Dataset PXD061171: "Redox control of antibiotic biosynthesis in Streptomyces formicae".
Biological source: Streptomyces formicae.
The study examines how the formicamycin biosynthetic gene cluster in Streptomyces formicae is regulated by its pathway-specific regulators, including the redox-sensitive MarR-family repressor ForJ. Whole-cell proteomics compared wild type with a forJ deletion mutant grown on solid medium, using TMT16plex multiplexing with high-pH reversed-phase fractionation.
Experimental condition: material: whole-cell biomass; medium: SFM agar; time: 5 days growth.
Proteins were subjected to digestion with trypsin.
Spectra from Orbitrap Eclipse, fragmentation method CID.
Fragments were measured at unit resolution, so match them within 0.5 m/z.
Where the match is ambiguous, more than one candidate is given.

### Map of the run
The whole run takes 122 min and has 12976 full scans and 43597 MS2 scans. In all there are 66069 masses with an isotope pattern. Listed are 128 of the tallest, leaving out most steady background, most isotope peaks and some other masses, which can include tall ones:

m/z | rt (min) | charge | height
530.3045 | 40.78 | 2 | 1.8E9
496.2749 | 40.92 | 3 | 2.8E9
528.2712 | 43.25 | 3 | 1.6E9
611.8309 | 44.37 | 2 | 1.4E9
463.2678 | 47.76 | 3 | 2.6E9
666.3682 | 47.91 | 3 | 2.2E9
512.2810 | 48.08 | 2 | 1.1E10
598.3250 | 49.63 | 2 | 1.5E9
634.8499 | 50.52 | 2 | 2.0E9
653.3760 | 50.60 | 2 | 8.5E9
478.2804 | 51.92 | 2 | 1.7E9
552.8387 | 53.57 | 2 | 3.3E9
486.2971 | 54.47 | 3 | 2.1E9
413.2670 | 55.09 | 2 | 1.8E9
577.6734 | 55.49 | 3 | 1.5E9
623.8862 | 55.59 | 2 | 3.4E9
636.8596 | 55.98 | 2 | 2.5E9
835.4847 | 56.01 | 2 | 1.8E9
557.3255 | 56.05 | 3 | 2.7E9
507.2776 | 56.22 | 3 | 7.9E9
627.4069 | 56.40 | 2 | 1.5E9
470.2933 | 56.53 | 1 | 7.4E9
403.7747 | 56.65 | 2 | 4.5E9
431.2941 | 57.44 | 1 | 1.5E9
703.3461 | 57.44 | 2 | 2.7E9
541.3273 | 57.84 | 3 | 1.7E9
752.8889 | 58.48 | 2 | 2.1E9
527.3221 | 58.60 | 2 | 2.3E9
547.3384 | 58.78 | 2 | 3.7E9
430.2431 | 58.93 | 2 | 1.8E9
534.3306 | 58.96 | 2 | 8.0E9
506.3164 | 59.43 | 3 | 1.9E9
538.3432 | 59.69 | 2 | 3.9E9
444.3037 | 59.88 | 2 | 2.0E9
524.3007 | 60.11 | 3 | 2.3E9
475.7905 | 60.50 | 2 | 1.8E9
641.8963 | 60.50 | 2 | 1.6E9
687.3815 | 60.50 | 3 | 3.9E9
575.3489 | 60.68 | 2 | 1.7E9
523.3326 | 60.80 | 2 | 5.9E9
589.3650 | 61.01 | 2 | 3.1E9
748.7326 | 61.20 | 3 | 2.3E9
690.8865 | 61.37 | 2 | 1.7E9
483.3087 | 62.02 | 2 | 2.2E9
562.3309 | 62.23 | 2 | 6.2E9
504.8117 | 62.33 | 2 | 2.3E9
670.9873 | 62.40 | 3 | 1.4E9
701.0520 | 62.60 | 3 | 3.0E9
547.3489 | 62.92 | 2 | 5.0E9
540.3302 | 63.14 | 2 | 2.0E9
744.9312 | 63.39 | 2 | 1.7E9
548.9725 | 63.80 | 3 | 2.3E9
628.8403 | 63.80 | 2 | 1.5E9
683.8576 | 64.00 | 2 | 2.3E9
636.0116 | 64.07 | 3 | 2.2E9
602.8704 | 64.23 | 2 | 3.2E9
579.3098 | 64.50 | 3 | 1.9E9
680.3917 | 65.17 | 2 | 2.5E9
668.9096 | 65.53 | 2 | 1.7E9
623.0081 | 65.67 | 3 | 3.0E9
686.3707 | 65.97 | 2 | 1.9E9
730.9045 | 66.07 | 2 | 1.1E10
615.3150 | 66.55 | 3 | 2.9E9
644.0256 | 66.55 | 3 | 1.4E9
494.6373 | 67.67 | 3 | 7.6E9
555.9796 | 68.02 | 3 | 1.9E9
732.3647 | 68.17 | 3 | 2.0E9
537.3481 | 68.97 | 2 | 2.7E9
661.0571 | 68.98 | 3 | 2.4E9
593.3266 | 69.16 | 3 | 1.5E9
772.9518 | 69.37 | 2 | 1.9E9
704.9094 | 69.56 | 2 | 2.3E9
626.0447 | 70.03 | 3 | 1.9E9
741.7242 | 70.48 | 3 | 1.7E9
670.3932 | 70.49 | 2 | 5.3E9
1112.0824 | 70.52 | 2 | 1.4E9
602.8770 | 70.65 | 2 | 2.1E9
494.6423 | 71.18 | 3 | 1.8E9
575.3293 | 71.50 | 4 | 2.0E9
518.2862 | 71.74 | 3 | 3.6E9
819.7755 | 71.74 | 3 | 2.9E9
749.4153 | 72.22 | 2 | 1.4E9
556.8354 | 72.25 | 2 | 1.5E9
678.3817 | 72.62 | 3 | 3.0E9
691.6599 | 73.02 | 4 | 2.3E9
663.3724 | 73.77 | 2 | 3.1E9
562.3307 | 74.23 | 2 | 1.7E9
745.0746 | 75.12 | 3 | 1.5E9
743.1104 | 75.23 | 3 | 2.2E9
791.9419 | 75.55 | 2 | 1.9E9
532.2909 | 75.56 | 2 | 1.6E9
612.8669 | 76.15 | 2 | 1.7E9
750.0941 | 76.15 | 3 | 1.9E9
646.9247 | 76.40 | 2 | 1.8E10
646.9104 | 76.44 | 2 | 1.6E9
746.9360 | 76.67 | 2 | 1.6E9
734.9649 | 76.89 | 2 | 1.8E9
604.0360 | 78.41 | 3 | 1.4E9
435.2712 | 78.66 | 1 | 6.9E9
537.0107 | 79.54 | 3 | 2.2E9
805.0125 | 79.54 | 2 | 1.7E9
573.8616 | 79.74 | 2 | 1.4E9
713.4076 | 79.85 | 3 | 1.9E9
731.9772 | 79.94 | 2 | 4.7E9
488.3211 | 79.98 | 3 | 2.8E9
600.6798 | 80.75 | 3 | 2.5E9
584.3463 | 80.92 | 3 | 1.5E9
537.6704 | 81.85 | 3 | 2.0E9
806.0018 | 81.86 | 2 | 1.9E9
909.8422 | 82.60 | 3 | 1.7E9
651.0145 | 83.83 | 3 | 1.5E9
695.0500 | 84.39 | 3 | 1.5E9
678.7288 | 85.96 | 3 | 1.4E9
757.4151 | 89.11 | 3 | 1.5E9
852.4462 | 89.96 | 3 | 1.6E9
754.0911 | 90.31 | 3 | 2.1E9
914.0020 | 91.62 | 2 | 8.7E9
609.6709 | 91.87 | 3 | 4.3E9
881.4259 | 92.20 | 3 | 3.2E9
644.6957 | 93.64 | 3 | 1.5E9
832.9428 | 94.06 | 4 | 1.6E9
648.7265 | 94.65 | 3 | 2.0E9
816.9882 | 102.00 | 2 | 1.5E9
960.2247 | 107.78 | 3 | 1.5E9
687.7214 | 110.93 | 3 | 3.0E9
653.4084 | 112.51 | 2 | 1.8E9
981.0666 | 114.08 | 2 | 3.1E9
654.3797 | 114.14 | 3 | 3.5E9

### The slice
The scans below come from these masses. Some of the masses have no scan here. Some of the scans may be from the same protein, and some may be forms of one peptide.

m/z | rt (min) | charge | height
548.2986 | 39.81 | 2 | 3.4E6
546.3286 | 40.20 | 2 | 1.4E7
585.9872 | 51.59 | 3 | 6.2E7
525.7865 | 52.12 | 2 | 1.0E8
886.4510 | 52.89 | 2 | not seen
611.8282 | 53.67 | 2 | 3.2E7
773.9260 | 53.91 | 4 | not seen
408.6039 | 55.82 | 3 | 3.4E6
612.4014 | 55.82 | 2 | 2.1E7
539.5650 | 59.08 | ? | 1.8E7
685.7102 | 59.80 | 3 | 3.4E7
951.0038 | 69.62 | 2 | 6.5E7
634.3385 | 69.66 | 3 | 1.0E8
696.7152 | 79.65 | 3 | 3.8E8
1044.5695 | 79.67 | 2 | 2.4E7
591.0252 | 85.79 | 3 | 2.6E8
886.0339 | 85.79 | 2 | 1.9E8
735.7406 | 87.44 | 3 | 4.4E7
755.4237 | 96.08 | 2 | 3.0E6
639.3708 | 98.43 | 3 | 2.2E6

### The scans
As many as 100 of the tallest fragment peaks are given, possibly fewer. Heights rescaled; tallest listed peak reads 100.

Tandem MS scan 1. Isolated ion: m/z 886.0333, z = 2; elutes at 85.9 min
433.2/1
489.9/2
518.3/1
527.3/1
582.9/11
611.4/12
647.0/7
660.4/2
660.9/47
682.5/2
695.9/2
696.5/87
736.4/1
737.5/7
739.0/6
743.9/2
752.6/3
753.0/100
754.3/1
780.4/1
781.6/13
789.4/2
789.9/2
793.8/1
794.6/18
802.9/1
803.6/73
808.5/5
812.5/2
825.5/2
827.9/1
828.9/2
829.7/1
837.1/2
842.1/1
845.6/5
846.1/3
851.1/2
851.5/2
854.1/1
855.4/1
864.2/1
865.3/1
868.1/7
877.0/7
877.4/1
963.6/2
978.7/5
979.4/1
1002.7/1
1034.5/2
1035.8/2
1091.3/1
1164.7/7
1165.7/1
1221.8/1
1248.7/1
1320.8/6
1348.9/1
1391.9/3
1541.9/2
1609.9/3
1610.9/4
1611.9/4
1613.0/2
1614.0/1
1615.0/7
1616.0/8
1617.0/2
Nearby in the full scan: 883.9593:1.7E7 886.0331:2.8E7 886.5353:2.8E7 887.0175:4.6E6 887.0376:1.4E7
Fragment annotation: b1 +[TMTpro]-K[TMTpro] = 737.5, b2 +A = 808.5, b4 +GL = 978.7, b6 +GE = 1164.7, b6++ = 582.9, b7 +G = 1221.8, b7++ = 611.4, b8 +V = 1320.8, b8++ = 660.9, b9 +A = 1391.9, b9++ = 696.5, b10++ +L = 753.0, b11++ +T = 803.6, b11-H2O++ = 794.6, precursor-H2O++ = 877.0, b6 iso1 = 1165.7
Peptide matches:
- [TMTpro]-K[TMTpro]AGLGEGVALTF - 0.99

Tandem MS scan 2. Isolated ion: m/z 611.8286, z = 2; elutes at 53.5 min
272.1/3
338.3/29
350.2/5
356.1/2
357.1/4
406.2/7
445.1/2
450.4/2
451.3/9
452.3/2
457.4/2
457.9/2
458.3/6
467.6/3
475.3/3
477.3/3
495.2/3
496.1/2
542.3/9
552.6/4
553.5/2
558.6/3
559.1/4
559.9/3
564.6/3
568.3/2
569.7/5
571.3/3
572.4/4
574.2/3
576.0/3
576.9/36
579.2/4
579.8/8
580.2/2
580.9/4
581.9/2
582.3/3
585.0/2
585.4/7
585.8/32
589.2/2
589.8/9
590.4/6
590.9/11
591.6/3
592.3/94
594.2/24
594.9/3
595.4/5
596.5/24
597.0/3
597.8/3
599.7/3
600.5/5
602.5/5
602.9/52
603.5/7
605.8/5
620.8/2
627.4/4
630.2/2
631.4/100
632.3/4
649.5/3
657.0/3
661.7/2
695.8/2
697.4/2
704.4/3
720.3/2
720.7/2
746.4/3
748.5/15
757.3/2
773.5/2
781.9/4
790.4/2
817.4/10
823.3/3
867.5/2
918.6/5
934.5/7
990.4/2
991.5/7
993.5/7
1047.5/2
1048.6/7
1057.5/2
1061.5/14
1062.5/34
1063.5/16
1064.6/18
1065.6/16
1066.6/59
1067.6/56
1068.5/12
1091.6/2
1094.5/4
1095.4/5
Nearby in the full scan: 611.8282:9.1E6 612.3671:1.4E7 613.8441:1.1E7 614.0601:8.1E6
Fragment annotation: y4 = 475.3, y6 +GV = 631.4, y7 +D = 746.4, y8 +A = 817.4, b1 +[TMTpro]-T = 406.2, b2 +A = 477.3, b3 +D = 592.3, b5 +GV = 748.5, b6 +W = 934.5, b7 +G = 991.5, b8 +G = 1048.6, y4-NH3 = 458.3, precursor-H2O++ = 602.9, y6 iso1 = 632.3
Peptide matches:
- [TMTpro]-TADGVWGGR - 0.99

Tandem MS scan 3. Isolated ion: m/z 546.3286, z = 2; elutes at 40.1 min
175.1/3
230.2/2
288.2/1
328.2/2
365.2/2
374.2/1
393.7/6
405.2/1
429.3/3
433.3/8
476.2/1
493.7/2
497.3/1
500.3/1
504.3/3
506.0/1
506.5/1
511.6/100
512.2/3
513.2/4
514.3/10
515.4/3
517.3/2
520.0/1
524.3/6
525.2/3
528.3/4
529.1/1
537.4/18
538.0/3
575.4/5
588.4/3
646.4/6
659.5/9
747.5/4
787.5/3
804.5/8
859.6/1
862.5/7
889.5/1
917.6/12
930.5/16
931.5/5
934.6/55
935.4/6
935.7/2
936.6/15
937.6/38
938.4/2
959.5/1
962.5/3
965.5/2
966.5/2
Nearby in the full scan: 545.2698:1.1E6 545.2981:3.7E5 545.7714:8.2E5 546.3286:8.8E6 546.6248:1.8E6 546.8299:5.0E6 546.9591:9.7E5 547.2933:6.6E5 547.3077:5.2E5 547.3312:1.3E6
Fragment annotation: y1 +R = 175.1, y6 = 588.4, y7 +A = 659.5, b1 +[TMTpro]-Q = 433.3, b2 +A = 504.3, b3 +A = 575.4, b4 +A = 646.4, b5 +T = 747.5, b6 +G = 804.5, b7 +L = 917.6, y4-NH3 = 429.3, b6-NH3 = 787.5, precursor-H2O++ = 537.4
Peptide matches:
- [TMTpro]-QAAATGLR - 0.99

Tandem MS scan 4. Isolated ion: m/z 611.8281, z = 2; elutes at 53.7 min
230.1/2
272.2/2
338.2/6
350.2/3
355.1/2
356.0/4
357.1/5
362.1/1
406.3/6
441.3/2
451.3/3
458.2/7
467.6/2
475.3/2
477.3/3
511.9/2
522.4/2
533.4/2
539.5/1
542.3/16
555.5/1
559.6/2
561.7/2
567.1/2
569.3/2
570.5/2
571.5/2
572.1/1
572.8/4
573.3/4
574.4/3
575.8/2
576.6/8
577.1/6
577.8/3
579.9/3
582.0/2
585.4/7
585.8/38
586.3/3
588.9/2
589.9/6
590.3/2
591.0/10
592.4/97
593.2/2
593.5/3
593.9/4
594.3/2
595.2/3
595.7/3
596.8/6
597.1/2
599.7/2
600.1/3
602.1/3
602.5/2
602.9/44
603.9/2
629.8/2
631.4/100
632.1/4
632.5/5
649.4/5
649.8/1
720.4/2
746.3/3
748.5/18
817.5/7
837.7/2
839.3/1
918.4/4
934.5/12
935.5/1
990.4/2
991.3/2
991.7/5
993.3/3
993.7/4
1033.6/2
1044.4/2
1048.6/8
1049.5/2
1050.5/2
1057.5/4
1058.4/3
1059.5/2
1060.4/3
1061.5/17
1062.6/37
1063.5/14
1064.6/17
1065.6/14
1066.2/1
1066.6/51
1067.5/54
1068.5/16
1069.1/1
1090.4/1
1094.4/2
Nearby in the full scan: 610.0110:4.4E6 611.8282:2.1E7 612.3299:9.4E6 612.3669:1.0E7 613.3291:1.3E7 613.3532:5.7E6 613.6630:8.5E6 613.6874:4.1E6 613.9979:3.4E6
The same precursor as scan 2 and at about the same time. Recurring here: that scan's b1, b2, b3, b5, b6, b8, y6 and y8.
Fragment annotation: y6 = 631.4, y8 +AD = 817.5, b1 +[TMTpro]-T = 406.3, b2 +A = 477.3, b3 +D = 592.4, b4 +G = 649.4, b5 +V = 748.5, b6 +W = 934.5, b8 +GG = 1048.6, y3-NH3 = 272.2, y4-NH3 = 458.2, precursor-H2O++ = 602.9, b3 iso1 = 593.2, b6 iso1 = 935.5, b8 iso1 = 1049.5
Peptide matches:
- [TMTpro]-TADGVWGGR - 0.99

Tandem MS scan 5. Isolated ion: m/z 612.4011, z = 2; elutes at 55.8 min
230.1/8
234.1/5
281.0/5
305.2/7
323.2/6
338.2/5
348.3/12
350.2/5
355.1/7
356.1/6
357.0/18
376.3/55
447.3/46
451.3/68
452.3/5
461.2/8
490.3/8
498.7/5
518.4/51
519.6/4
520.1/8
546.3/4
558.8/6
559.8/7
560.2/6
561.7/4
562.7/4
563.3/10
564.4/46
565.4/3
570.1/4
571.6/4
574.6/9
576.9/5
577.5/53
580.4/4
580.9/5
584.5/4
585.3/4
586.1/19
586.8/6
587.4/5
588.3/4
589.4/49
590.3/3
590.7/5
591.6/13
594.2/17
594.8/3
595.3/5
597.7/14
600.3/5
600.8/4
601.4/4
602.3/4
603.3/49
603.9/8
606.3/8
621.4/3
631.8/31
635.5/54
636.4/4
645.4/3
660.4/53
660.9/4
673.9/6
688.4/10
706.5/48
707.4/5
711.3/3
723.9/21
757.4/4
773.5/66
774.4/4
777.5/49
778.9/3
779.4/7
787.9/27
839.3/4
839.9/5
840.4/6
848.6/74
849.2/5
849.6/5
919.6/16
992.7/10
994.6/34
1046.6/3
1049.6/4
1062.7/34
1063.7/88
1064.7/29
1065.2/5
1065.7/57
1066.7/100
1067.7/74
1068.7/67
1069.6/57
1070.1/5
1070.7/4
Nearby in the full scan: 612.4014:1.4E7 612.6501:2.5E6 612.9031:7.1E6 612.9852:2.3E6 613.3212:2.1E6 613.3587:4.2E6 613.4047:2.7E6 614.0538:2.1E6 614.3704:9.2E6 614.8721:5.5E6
Fragment annotation: y1 +K[TMTpro] = 451.3, y2 +L = 564.4, y3 +A = 635.5, y4 +A = 706.5, y5 +A = 777.5, y6 +A = 848.6, b1 +[TMTpro]-A = 376.3, b2 +A = 447.3, b3 +A = 518.4, b4 +A = 589.4, b5 +A = 660.4, b6 +L = 773.5, y4-H2O = 688.4, a1 = 348.3, a3 = 490.3, precursor-H2O++ = 603.3, y1 iso1 = 452.3, y2 iso1 = 565.4, b4 iso1 = 590.3, y3 iso1 = 636.4, y4 iso1 = 707.4, b6 iso1 = 774.4
Peptide matches:
- [TMTpro]-AAAAALK[TMTpro] - 0.99

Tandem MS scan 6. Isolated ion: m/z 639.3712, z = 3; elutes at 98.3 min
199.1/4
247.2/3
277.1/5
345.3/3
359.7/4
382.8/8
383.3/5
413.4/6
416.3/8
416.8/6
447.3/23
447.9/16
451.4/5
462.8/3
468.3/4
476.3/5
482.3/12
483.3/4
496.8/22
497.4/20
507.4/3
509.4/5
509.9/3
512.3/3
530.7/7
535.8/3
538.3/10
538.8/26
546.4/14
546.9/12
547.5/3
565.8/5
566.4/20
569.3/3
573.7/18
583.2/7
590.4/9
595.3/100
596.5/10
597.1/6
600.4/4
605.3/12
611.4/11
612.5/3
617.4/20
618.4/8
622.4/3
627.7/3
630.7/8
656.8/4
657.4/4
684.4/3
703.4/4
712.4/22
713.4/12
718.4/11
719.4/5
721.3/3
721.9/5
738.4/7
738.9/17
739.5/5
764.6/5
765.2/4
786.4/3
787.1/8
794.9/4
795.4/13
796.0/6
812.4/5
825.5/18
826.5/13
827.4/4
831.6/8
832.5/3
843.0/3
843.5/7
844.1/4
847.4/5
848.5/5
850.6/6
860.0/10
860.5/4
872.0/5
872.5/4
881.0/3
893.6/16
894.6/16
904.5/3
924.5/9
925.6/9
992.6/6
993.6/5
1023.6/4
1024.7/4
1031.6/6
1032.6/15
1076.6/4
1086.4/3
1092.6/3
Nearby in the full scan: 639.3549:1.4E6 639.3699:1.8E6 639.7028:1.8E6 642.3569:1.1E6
Fragment annotation: y3 +LGR = 345.3, y4 +H = 482.3, y5 +E = 611.4, y6 +T = 712.4, y7 +L = 825.5, y7++ = 413.4, y8 +V = 924.5, y8++ = 462.8, y9 +V = 1023.6, y9++ = 512.3, b4 = 617.4, b5 +F = 764.6, b5++ = 382.8, b6 +E = 893.6, b7 +V = 992.6, b7++ = 496.8, b13++ = 843.0, a2 or b6++ = 447.3, b3 or b8++ = 546.4, y4 iso1 = 483.3, y5 iso1 = 612.5, b4 iso1 = 618.4, y6 iso1 = 713.4, b7 iso1 = 993.6
Peptide matches:
- [TMTpro]-AVAAFEVVLTEHLGR - 0.99

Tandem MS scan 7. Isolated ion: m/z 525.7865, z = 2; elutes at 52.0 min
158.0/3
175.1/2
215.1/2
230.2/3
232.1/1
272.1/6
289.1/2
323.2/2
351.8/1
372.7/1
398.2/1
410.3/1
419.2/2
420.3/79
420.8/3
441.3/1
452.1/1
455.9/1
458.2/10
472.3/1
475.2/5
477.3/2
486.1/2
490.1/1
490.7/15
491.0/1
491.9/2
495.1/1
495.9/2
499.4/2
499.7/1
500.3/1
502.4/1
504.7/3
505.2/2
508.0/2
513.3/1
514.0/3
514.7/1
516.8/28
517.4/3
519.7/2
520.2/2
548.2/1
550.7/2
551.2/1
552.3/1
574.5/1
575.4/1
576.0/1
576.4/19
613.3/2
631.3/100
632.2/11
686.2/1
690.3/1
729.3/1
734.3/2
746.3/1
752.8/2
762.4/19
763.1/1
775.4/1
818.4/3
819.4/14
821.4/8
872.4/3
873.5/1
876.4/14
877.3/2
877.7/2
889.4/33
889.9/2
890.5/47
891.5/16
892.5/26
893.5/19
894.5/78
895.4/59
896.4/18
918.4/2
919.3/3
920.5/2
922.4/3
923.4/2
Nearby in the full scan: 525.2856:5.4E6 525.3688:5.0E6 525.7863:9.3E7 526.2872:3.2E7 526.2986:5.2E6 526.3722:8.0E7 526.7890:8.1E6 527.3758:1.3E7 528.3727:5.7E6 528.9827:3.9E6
Relative to scan 4, this peptide measures about 172.08 Da lighter. Shared peaks include scan 4's y6. Shifted by that mass: scan 4's b3 to 420.3 (b1 here), b5 to 576.4 (b3 here), b6 to 762.4 (b4 here), b8 to 876.4 (b6 here).
Fragment annotation: y1 +R = 175.1, y3 +GG = 289.1, y4 +W = 475.2, y6 +GV = 631.3, b1 +[TMTpro]-D = 420.3, b3 +GV = 576.4, b4 +W = 762.4, b5 +G = 819.4, b6 +G = 876.4, y1-NH3 = 158.0, y3-NH3 = 272.1, y4-NH3 = 458.2, precursor-H2O++ = 516.8, y6 iso1 = 632.2, b6 iso1 = 877.3
Peptide matches:
- [TMTpro]-DGVWGGR - 0.99

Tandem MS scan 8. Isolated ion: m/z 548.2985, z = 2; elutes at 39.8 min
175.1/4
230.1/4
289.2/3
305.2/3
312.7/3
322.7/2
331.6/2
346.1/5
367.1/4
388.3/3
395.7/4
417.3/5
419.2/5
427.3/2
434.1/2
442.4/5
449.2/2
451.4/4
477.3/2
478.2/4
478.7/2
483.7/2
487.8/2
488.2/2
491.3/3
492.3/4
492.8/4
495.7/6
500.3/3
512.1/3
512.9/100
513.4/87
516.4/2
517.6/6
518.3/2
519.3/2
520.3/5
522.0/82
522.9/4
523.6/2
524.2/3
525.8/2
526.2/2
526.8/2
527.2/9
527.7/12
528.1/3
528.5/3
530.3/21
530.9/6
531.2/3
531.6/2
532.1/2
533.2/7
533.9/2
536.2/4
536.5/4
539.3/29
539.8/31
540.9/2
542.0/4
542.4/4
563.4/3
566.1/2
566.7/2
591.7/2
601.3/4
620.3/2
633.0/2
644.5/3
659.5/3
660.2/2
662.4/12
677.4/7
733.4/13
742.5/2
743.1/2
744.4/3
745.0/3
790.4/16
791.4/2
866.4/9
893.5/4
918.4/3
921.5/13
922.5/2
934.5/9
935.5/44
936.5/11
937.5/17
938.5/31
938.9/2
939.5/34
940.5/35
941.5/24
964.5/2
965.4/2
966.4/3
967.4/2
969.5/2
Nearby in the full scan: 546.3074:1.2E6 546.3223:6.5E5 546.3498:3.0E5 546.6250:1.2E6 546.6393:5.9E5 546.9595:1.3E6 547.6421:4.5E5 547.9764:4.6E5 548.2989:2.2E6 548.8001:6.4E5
Fragment annotation: y1 +R = 175.1, y7 = 677.4, b1 +[TMTpro]-N = 419.2, b3 +GS = 563.4, b4 +V = 662.4, b5 +A = 733.4, b6 +G = 790.4, b7 +M = 921.5, y2-NH3 = 289.2, y3-NH3 = 346.1, b4-H2O = 644.5, precursor-H2O++ = 539.3, b6 iso1 = 791.4, b7 iso1 = 922.5
Peptide matches:
- [TMTpro]-NGSVAGMR - 0.90

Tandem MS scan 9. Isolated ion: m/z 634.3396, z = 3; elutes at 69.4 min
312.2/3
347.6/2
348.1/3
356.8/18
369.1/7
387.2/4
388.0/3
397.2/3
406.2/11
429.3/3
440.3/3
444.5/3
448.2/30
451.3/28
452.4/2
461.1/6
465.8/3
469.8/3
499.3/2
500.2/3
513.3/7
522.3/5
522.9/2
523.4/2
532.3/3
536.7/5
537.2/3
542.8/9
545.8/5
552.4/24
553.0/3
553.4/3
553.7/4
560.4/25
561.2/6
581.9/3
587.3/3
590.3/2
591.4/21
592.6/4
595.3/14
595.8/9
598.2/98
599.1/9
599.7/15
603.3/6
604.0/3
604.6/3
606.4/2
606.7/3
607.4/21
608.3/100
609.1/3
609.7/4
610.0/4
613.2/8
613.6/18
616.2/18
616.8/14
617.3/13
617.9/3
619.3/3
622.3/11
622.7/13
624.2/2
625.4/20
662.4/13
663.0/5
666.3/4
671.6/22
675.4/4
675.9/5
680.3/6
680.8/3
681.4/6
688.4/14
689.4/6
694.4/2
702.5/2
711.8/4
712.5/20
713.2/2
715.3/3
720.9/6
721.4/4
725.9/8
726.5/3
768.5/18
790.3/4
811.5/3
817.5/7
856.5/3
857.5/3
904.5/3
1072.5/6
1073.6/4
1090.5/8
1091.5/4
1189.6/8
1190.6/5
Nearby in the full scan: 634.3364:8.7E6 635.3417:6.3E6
Fragment annotation: y1 +K[TMTpro] = 451.3, y2 +T = 552.4, y3 +C[Carbamidomethyl] = 712.5, y3++ = 356.8, y4 +V = 811.5, y4++ = 406.2, y7++ +SSV = 542.8, y8++ +E = 607.4, y10++ +GA = 671.6, y11++ +V = 720.9, b3 +FAE = 348.1, b5 +LV = 560.4, b7 +GA = 688.4, b8 +E = 817.5, b9 +S = 904.5, b11 +SV = 1090.5, b12 +V = 1189.6, b12++ = 595.3, b14++ +C[Carbamidomethyl]T = 725.9, y10-H2O++ = 662.4, y12-H2O++ = 768.5, y1 iso1 = 452.4, b5 iso1 = 561.2, b7 iso1 = 689.4, b11 iso1 = 1091.5, b12 iso1 = 1190.6
Peptide matches:
- FAELVGAESSVVC[Carbamidomethyl]TK[TMTpro] - 0.99

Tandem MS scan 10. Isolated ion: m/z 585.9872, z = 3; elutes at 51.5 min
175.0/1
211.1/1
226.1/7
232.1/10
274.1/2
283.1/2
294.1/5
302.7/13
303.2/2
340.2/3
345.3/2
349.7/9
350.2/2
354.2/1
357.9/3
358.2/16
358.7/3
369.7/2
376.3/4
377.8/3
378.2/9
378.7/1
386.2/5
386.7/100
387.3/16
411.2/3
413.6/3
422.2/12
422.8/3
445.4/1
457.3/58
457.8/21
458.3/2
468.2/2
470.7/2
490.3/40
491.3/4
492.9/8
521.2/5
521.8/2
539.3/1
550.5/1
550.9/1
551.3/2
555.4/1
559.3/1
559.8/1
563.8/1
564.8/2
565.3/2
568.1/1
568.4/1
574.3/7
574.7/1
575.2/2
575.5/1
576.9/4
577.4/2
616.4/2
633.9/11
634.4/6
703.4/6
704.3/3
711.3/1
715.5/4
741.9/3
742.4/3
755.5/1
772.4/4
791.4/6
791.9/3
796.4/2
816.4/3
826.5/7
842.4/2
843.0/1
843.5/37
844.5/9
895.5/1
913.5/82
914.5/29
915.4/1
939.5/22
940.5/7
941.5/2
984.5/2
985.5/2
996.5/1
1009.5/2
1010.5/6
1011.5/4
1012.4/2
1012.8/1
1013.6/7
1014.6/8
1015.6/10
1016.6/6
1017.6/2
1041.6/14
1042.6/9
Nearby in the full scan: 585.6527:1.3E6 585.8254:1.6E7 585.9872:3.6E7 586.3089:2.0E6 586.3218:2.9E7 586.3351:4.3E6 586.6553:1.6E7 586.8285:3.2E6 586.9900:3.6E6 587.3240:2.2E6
Fragment annotation: y3 +HVR = 411.2, y4 +Y = 574.3, y5 +E = 703.4, y6 +L = 816.4, y7 +P = 913.5, y7++ = 457.3, y8 +A = 984.5, y8++ = 492.9, y9 +G = 1041.6, y9++ = 521.2, y11++ +PQ = 633.9, b1 +[TMTpro]-A = 376.3, b2 +N = 490.3, b4 +PQ = 715.5, b4++ = 358.2, b5 +G = 772.4, b5++ = 386.7, b6 +A = 843.5, b6++ = 422.2, b11++ = 741.9, b12++ +V = 791.4, b6-NH3 = 826.5, b2 iso1 = 491.3, y5 iso1 = 704.3, b6 iso1 = 844.5, y7 iso1 = 914.5, y8 iso1 = 985.5, y9 iso1 = 1042.6
Peptide matches:
- [TMTpro]-ANPQGAPLEYHVR - 0.99

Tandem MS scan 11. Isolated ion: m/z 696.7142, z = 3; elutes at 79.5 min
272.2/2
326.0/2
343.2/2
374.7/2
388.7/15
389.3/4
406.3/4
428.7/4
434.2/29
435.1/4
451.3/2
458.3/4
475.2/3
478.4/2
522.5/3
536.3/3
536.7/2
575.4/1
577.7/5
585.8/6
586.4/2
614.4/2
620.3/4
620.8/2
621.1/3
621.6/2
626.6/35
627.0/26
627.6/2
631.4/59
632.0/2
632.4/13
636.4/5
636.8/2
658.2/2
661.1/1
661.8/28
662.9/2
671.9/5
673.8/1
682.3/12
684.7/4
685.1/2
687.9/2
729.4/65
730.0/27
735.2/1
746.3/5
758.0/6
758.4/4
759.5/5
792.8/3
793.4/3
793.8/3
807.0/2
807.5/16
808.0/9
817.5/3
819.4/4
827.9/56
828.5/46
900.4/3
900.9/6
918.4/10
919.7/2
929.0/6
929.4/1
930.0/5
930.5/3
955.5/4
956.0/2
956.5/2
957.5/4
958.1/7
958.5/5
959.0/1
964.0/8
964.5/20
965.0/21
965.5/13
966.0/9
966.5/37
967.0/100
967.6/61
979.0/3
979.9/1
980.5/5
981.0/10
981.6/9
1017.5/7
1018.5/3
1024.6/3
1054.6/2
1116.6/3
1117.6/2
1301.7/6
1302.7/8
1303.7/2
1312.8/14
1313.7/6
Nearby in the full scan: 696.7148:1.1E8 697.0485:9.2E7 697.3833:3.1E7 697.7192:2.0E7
Relative to scan 2, the neutral mass is about 865.48 Da heavier. Shared peaks include scan 2's y4, y6, y7 and y8.
Fragment annotation: y4 = 475.2, y6 +GV = 631.4, y7 +D = 746.3, y8 +A = 817.5, y9 +T = 918.4, y10 +V = 1017.5, y11 +V = 1116.6, y13 +PV = 1312.8, y15++ +WR = 827.9, b1 +[TMTpro]-E = 434.2, b2 +W = 620.3, b3++ +R = 388.7, b8++ = 636.4, b9++ +A = 671.9, b10++ +D = 729.4, b11++ +G = 758.0, b12++ +V = 807.5, b14++ +WG = 929.0, b15++ +G = 957.5, y3-NH3 = 272.2, y6-NH3 = 614.4, b3-NH3 = 759.5, b5-NH3 = 955.5, b6-NH3 = 1054.6, a1 = 406.3, b1 iso1 = 435.1, y10 iso1 = 1018.5, y11 iso1 = 1117.6, y13 iso1 = 1313.7
Peptide matches:
- [TMTpro]-EWRPVVVTADGVWGGR - 0.99

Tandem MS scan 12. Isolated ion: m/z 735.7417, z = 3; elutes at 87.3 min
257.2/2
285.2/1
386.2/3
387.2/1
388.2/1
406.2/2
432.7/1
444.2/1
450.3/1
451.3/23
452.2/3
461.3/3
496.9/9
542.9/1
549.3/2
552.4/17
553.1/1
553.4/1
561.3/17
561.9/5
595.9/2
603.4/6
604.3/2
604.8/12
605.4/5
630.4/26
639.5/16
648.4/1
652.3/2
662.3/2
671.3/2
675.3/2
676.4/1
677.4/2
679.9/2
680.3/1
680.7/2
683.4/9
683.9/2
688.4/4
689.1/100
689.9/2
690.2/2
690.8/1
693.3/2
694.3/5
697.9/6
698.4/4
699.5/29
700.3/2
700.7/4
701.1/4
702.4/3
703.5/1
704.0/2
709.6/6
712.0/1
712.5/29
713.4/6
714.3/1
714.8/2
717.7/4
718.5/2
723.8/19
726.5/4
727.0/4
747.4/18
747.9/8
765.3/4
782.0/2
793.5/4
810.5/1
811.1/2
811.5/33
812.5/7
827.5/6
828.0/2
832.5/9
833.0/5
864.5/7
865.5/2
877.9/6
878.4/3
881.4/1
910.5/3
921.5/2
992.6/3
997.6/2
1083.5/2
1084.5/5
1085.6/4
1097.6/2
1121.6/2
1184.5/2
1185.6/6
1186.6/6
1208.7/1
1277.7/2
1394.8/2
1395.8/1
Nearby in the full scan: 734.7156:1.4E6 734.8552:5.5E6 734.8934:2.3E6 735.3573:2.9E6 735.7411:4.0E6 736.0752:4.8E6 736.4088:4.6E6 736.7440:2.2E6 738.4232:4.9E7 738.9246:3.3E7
Relative to scan 9, the neutral mass is about 304.21 Da heavier. The peaks in common include that scan's y1, y2, y3 and y4. Moved by the same mass: scan 9's b5 to 864.5, b7 to 992.6, b8 to 1121.6, b11 to 1394.8.
Fragment annotation: y1 +K[TMTpro] = 451.3, y2 +T = 552.4, y3 +C[Carbamidomethyl] = 712.5, y4 +V = 811.5, y5 +V = 910.5, y7 +SS = 1084.5, b5 = 864.5, b7 +GA = 992.6, b7++ = 496.9, b8 +E = 1121.6, b8++ = 561.3, b9++ +S = 604.8, b11 +SV = 1394.8, b11++ = 697.9, b13++ +VC[Carbamidomethyl] = 827.5, y4-H2O = 793.5, y13-H2O++ = 833.0, b9-H2O++ = 595.9, b10-H2O++ = 639.5, b11-H2O++ = 689.1, b12++ or b4-H2O = 747.4, y3 iso1 = 713.4, y4 iso1 = 812.5, b5 iso1 = 865.5, y7 iso1 = 1085.6, b11 iso1 = 1395.8
Peptide matches:
- [TMTpro]-FAELVGAESSVVC[Carbamidomethyl]TK[TMTpro] - 0.99

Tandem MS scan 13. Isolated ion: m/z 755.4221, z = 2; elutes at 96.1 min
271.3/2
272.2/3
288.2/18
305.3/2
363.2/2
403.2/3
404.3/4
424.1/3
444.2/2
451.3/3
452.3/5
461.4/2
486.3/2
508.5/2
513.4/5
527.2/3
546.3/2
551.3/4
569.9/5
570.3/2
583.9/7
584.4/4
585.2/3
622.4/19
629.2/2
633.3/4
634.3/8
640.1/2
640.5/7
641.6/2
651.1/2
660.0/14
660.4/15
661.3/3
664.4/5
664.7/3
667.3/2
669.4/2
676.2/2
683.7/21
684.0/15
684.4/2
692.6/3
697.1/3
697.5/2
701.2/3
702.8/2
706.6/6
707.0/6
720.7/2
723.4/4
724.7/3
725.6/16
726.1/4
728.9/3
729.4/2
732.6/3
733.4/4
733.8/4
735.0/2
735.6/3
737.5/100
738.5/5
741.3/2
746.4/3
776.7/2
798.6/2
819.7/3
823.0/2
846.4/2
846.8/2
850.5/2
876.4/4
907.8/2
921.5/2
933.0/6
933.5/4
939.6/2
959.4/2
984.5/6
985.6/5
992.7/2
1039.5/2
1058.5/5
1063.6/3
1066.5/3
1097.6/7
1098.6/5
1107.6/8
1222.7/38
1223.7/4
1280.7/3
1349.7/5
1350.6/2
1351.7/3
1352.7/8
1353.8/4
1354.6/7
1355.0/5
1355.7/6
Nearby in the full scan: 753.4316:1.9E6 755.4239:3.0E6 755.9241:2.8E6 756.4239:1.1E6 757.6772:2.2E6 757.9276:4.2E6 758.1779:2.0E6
Fragment annotation: y2 +IR = 288.2, y3 +D = 403.2, y6 +AAD = 660.4, y8 +LW = 959.4, y9 +V = 1058.5, b1 +[TMTpro]-F = 452.3, b2 +V = 551.3, b3 +L = 664.4, b4 +W = 850.5, b6 +AA = 992.7, b7 +D = 1107.6, b8 +D = 1222.7, y2-NH3 = 271.3, y6 iso1 = 661.3, b8 iso1 = 1223.7
Peptide matches:
- [TMTpro]-FVLWAADDIR - 0.99

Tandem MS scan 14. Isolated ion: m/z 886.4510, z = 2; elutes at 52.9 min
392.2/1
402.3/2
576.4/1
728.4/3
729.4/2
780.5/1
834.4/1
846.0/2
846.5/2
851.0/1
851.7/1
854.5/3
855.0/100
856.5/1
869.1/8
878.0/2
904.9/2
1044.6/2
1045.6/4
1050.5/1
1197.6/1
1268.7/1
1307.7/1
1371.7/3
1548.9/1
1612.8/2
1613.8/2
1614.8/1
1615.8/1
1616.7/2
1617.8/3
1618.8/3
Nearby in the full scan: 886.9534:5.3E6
Fragment annotation: y3 +VQR = 402.3, y6 +PND = 728.4, b7 = 1044.6
Peptide matches:
- [TMTpro]-SLAM[Oxidation]SAYPNDVQR - 0.90

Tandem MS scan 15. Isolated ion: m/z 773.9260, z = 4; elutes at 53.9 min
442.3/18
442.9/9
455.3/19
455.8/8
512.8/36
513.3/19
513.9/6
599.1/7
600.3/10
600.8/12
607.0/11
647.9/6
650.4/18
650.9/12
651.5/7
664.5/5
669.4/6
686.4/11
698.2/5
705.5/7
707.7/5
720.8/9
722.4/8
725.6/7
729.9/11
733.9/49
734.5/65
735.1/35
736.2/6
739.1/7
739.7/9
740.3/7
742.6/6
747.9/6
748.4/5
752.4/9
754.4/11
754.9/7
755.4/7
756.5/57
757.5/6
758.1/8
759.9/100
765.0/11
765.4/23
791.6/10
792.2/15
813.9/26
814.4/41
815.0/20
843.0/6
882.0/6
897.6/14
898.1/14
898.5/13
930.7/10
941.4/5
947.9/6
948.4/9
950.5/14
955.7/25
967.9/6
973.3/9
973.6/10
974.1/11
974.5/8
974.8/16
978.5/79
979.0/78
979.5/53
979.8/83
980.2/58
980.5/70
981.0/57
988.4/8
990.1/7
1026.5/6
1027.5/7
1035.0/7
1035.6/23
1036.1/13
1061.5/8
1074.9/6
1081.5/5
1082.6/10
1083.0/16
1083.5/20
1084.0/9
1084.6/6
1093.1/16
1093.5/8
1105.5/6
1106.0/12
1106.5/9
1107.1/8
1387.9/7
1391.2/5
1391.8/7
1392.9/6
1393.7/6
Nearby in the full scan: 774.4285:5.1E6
Fragment annotation: y2++ +K[TMTpro]K[TMTpro] = 442.3, y8++ = 705.5, y9++ +G = 733.9, y10++ +D = 791.6, y12++ +PD = 897.6, y15++ +STS = 1035.0, y16++ +D = 1093.1, b3++ +[TMTpro]-K[TMTpro]GD = 455.3, b4++ +D = 512.8, b6++ +ST = 607.0, b7++ +S = 650.4, b9++ +PD = 756.5, b10++ +D = 814.4, b17++ = 1105.5, y8-H2O = 1391.8, b5-H2O = 1093.5
Peptide matches:
- [TMTpro]-K[TMTpro]GDDSTSPDDGPLGSGDK[TMTpro]K[TMTpro] - 0.99

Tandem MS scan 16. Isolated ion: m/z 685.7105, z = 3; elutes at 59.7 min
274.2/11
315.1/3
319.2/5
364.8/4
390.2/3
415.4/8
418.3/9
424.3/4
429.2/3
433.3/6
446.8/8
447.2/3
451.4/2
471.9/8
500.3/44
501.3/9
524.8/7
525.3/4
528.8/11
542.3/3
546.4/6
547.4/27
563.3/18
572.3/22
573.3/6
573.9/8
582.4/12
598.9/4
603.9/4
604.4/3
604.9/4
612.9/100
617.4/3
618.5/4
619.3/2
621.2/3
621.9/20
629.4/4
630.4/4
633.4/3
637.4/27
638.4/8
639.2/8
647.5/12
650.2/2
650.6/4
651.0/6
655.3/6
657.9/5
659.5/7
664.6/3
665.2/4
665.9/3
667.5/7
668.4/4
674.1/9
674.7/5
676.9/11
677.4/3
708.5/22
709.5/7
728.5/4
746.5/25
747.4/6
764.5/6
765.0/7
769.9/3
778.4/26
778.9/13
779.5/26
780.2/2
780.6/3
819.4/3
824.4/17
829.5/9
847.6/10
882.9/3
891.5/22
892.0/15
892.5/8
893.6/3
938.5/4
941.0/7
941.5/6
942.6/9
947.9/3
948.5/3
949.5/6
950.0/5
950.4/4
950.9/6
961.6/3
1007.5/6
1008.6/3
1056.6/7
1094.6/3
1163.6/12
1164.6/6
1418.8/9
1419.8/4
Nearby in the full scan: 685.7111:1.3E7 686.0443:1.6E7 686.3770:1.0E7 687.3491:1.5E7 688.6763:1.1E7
Fragment annotation: y2 +VR = 274.2, y4 +PE = 500.3, y5 +H = 637.4, y6 +A = 708.5, y7 +A = 779.5, y8++ +L = 446.8, y9 +D = 1007.5, y10 +S = 1094.6, y16++ = 819.4, b1 +[TMTpro]-I = 418.3, b3 +GA = 546.4, b4 +T = 647.5, b5 +V = 746.5, b6 +T = 847.6, b7 +N = 961.6, b9 +SD = 1163.6, b9++ = 582.4, b12 +LAA = 1418.8, b13++ +H = 778.4, b15++ +PE = 891.5, b16++ +V = 941.0, b5-H2O = 728.5, b6-H2O = 829.5, y4 iso1 = 501.3, y5 iso1 = 638.4, y6 iso1 = 709.5, b5 iso1 = 747.4, y9 iso1 = 1008.6, b9 iso1 = 1164.6, b12 iso1 = 1419.8
Peptide matches:
- [TMTpro]-IGATVTNSDLAAHPEVR - 0.99

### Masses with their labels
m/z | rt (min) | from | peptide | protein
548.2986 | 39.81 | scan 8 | [TMTpro]-NGSVAGMR | gatA
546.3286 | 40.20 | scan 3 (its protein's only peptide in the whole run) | [TMTpro]-QAAATGLR | Phage integrase family protein (A0A291Q7M3) (rests on one peptide)
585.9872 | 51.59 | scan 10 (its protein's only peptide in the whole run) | [TMTpro]-ANPQGAPLEYHVR | Radical SAM protein (A0A291QLJ1) (rests on one peptide)
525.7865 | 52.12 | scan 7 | [TMTpro]-DGVWGGR | sti
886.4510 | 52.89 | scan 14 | [TMTpro]-SLAM[Oxidation]SAYPNDVQR | Alpha-glucosides-binding periplasmic protein AglE (A0A291Q9P4)
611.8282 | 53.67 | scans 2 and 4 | [TMTpro]-TADGVWGGR | sti
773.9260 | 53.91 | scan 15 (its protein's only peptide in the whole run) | [TMTpro]-K[TMTpro]GDDSTSPDDGPLGSGDK[TMTpro]K[TMTpro] | Uncharacterized protein (A0A291Q8E5) (rests on one peptide)
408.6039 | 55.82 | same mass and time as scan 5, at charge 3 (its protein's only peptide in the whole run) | [TMTpro]-AAAAALK[TMTpro] | VWFA domain-containing protein (A0A291QCI0) (rests on one peptide)
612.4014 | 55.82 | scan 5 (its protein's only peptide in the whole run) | [TMTpro]-AAAAALK[TMTpro] | VWFA domain-containing protein (A0A291QCI0) (rests on one peptide)
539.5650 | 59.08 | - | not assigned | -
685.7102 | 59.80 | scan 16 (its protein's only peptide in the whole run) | [TMTpro]-IGATVTNSDLAAHPEVR | Periplasmic aromatic aldehyde oxidoreductase, FAD binding subunit YagS (A0A291Q1W9) (rests on one peptide)
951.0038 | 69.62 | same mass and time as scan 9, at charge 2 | FAELVGAESSVVC[Carbamidomethyl]TK[TMTpro] | sti
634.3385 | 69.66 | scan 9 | FAELVGAESSVVC[Carbamidomethyl]TK[TMTpro] | sti
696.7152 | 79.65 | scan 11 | [TMTpro]-EWRPVVVTADGVWGGR | sti
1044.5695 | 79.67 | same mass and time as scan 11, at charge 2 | [TMTpro]-EWRPVVVTADGVWGGR | sti
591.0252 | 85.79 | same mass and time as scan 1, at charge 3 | [TMTpro]-K[TMTpro]AGLGEGVALTF | sti
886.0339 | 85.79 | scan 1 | [TMTpro]-K[TMTpro]AGLGEGVALTF | sti
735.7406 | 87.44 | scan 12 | [TMTpro]-FAELVGAESSVVC[Carbamidomethyl]TK[TMTpro] | sti
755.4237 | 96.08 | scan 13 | [TMTpro]-FVLWAADDIR | Cytochrome P450 (A0A291QA39)
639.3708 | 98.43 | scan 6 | [TMTpro]-AVAAFEVVLTEHLGR | Cytochrome P450 (A0A291QA39)

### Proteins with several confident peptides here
- Scans 1, 2, 4, 7, 9, 11 and 12: 5 peptides of Probable subtilase-type protease inhibitor (sti, A0A291Q0S2). These scans cover residues 90-120 and 135-146 of its 146 residues.
- Scans 6 and 13: 2 peptides of Cytochrome P450 (KY5_3474, A0A291QA39). These scans cover residues 166-180 and 428-437 of its 446 residues.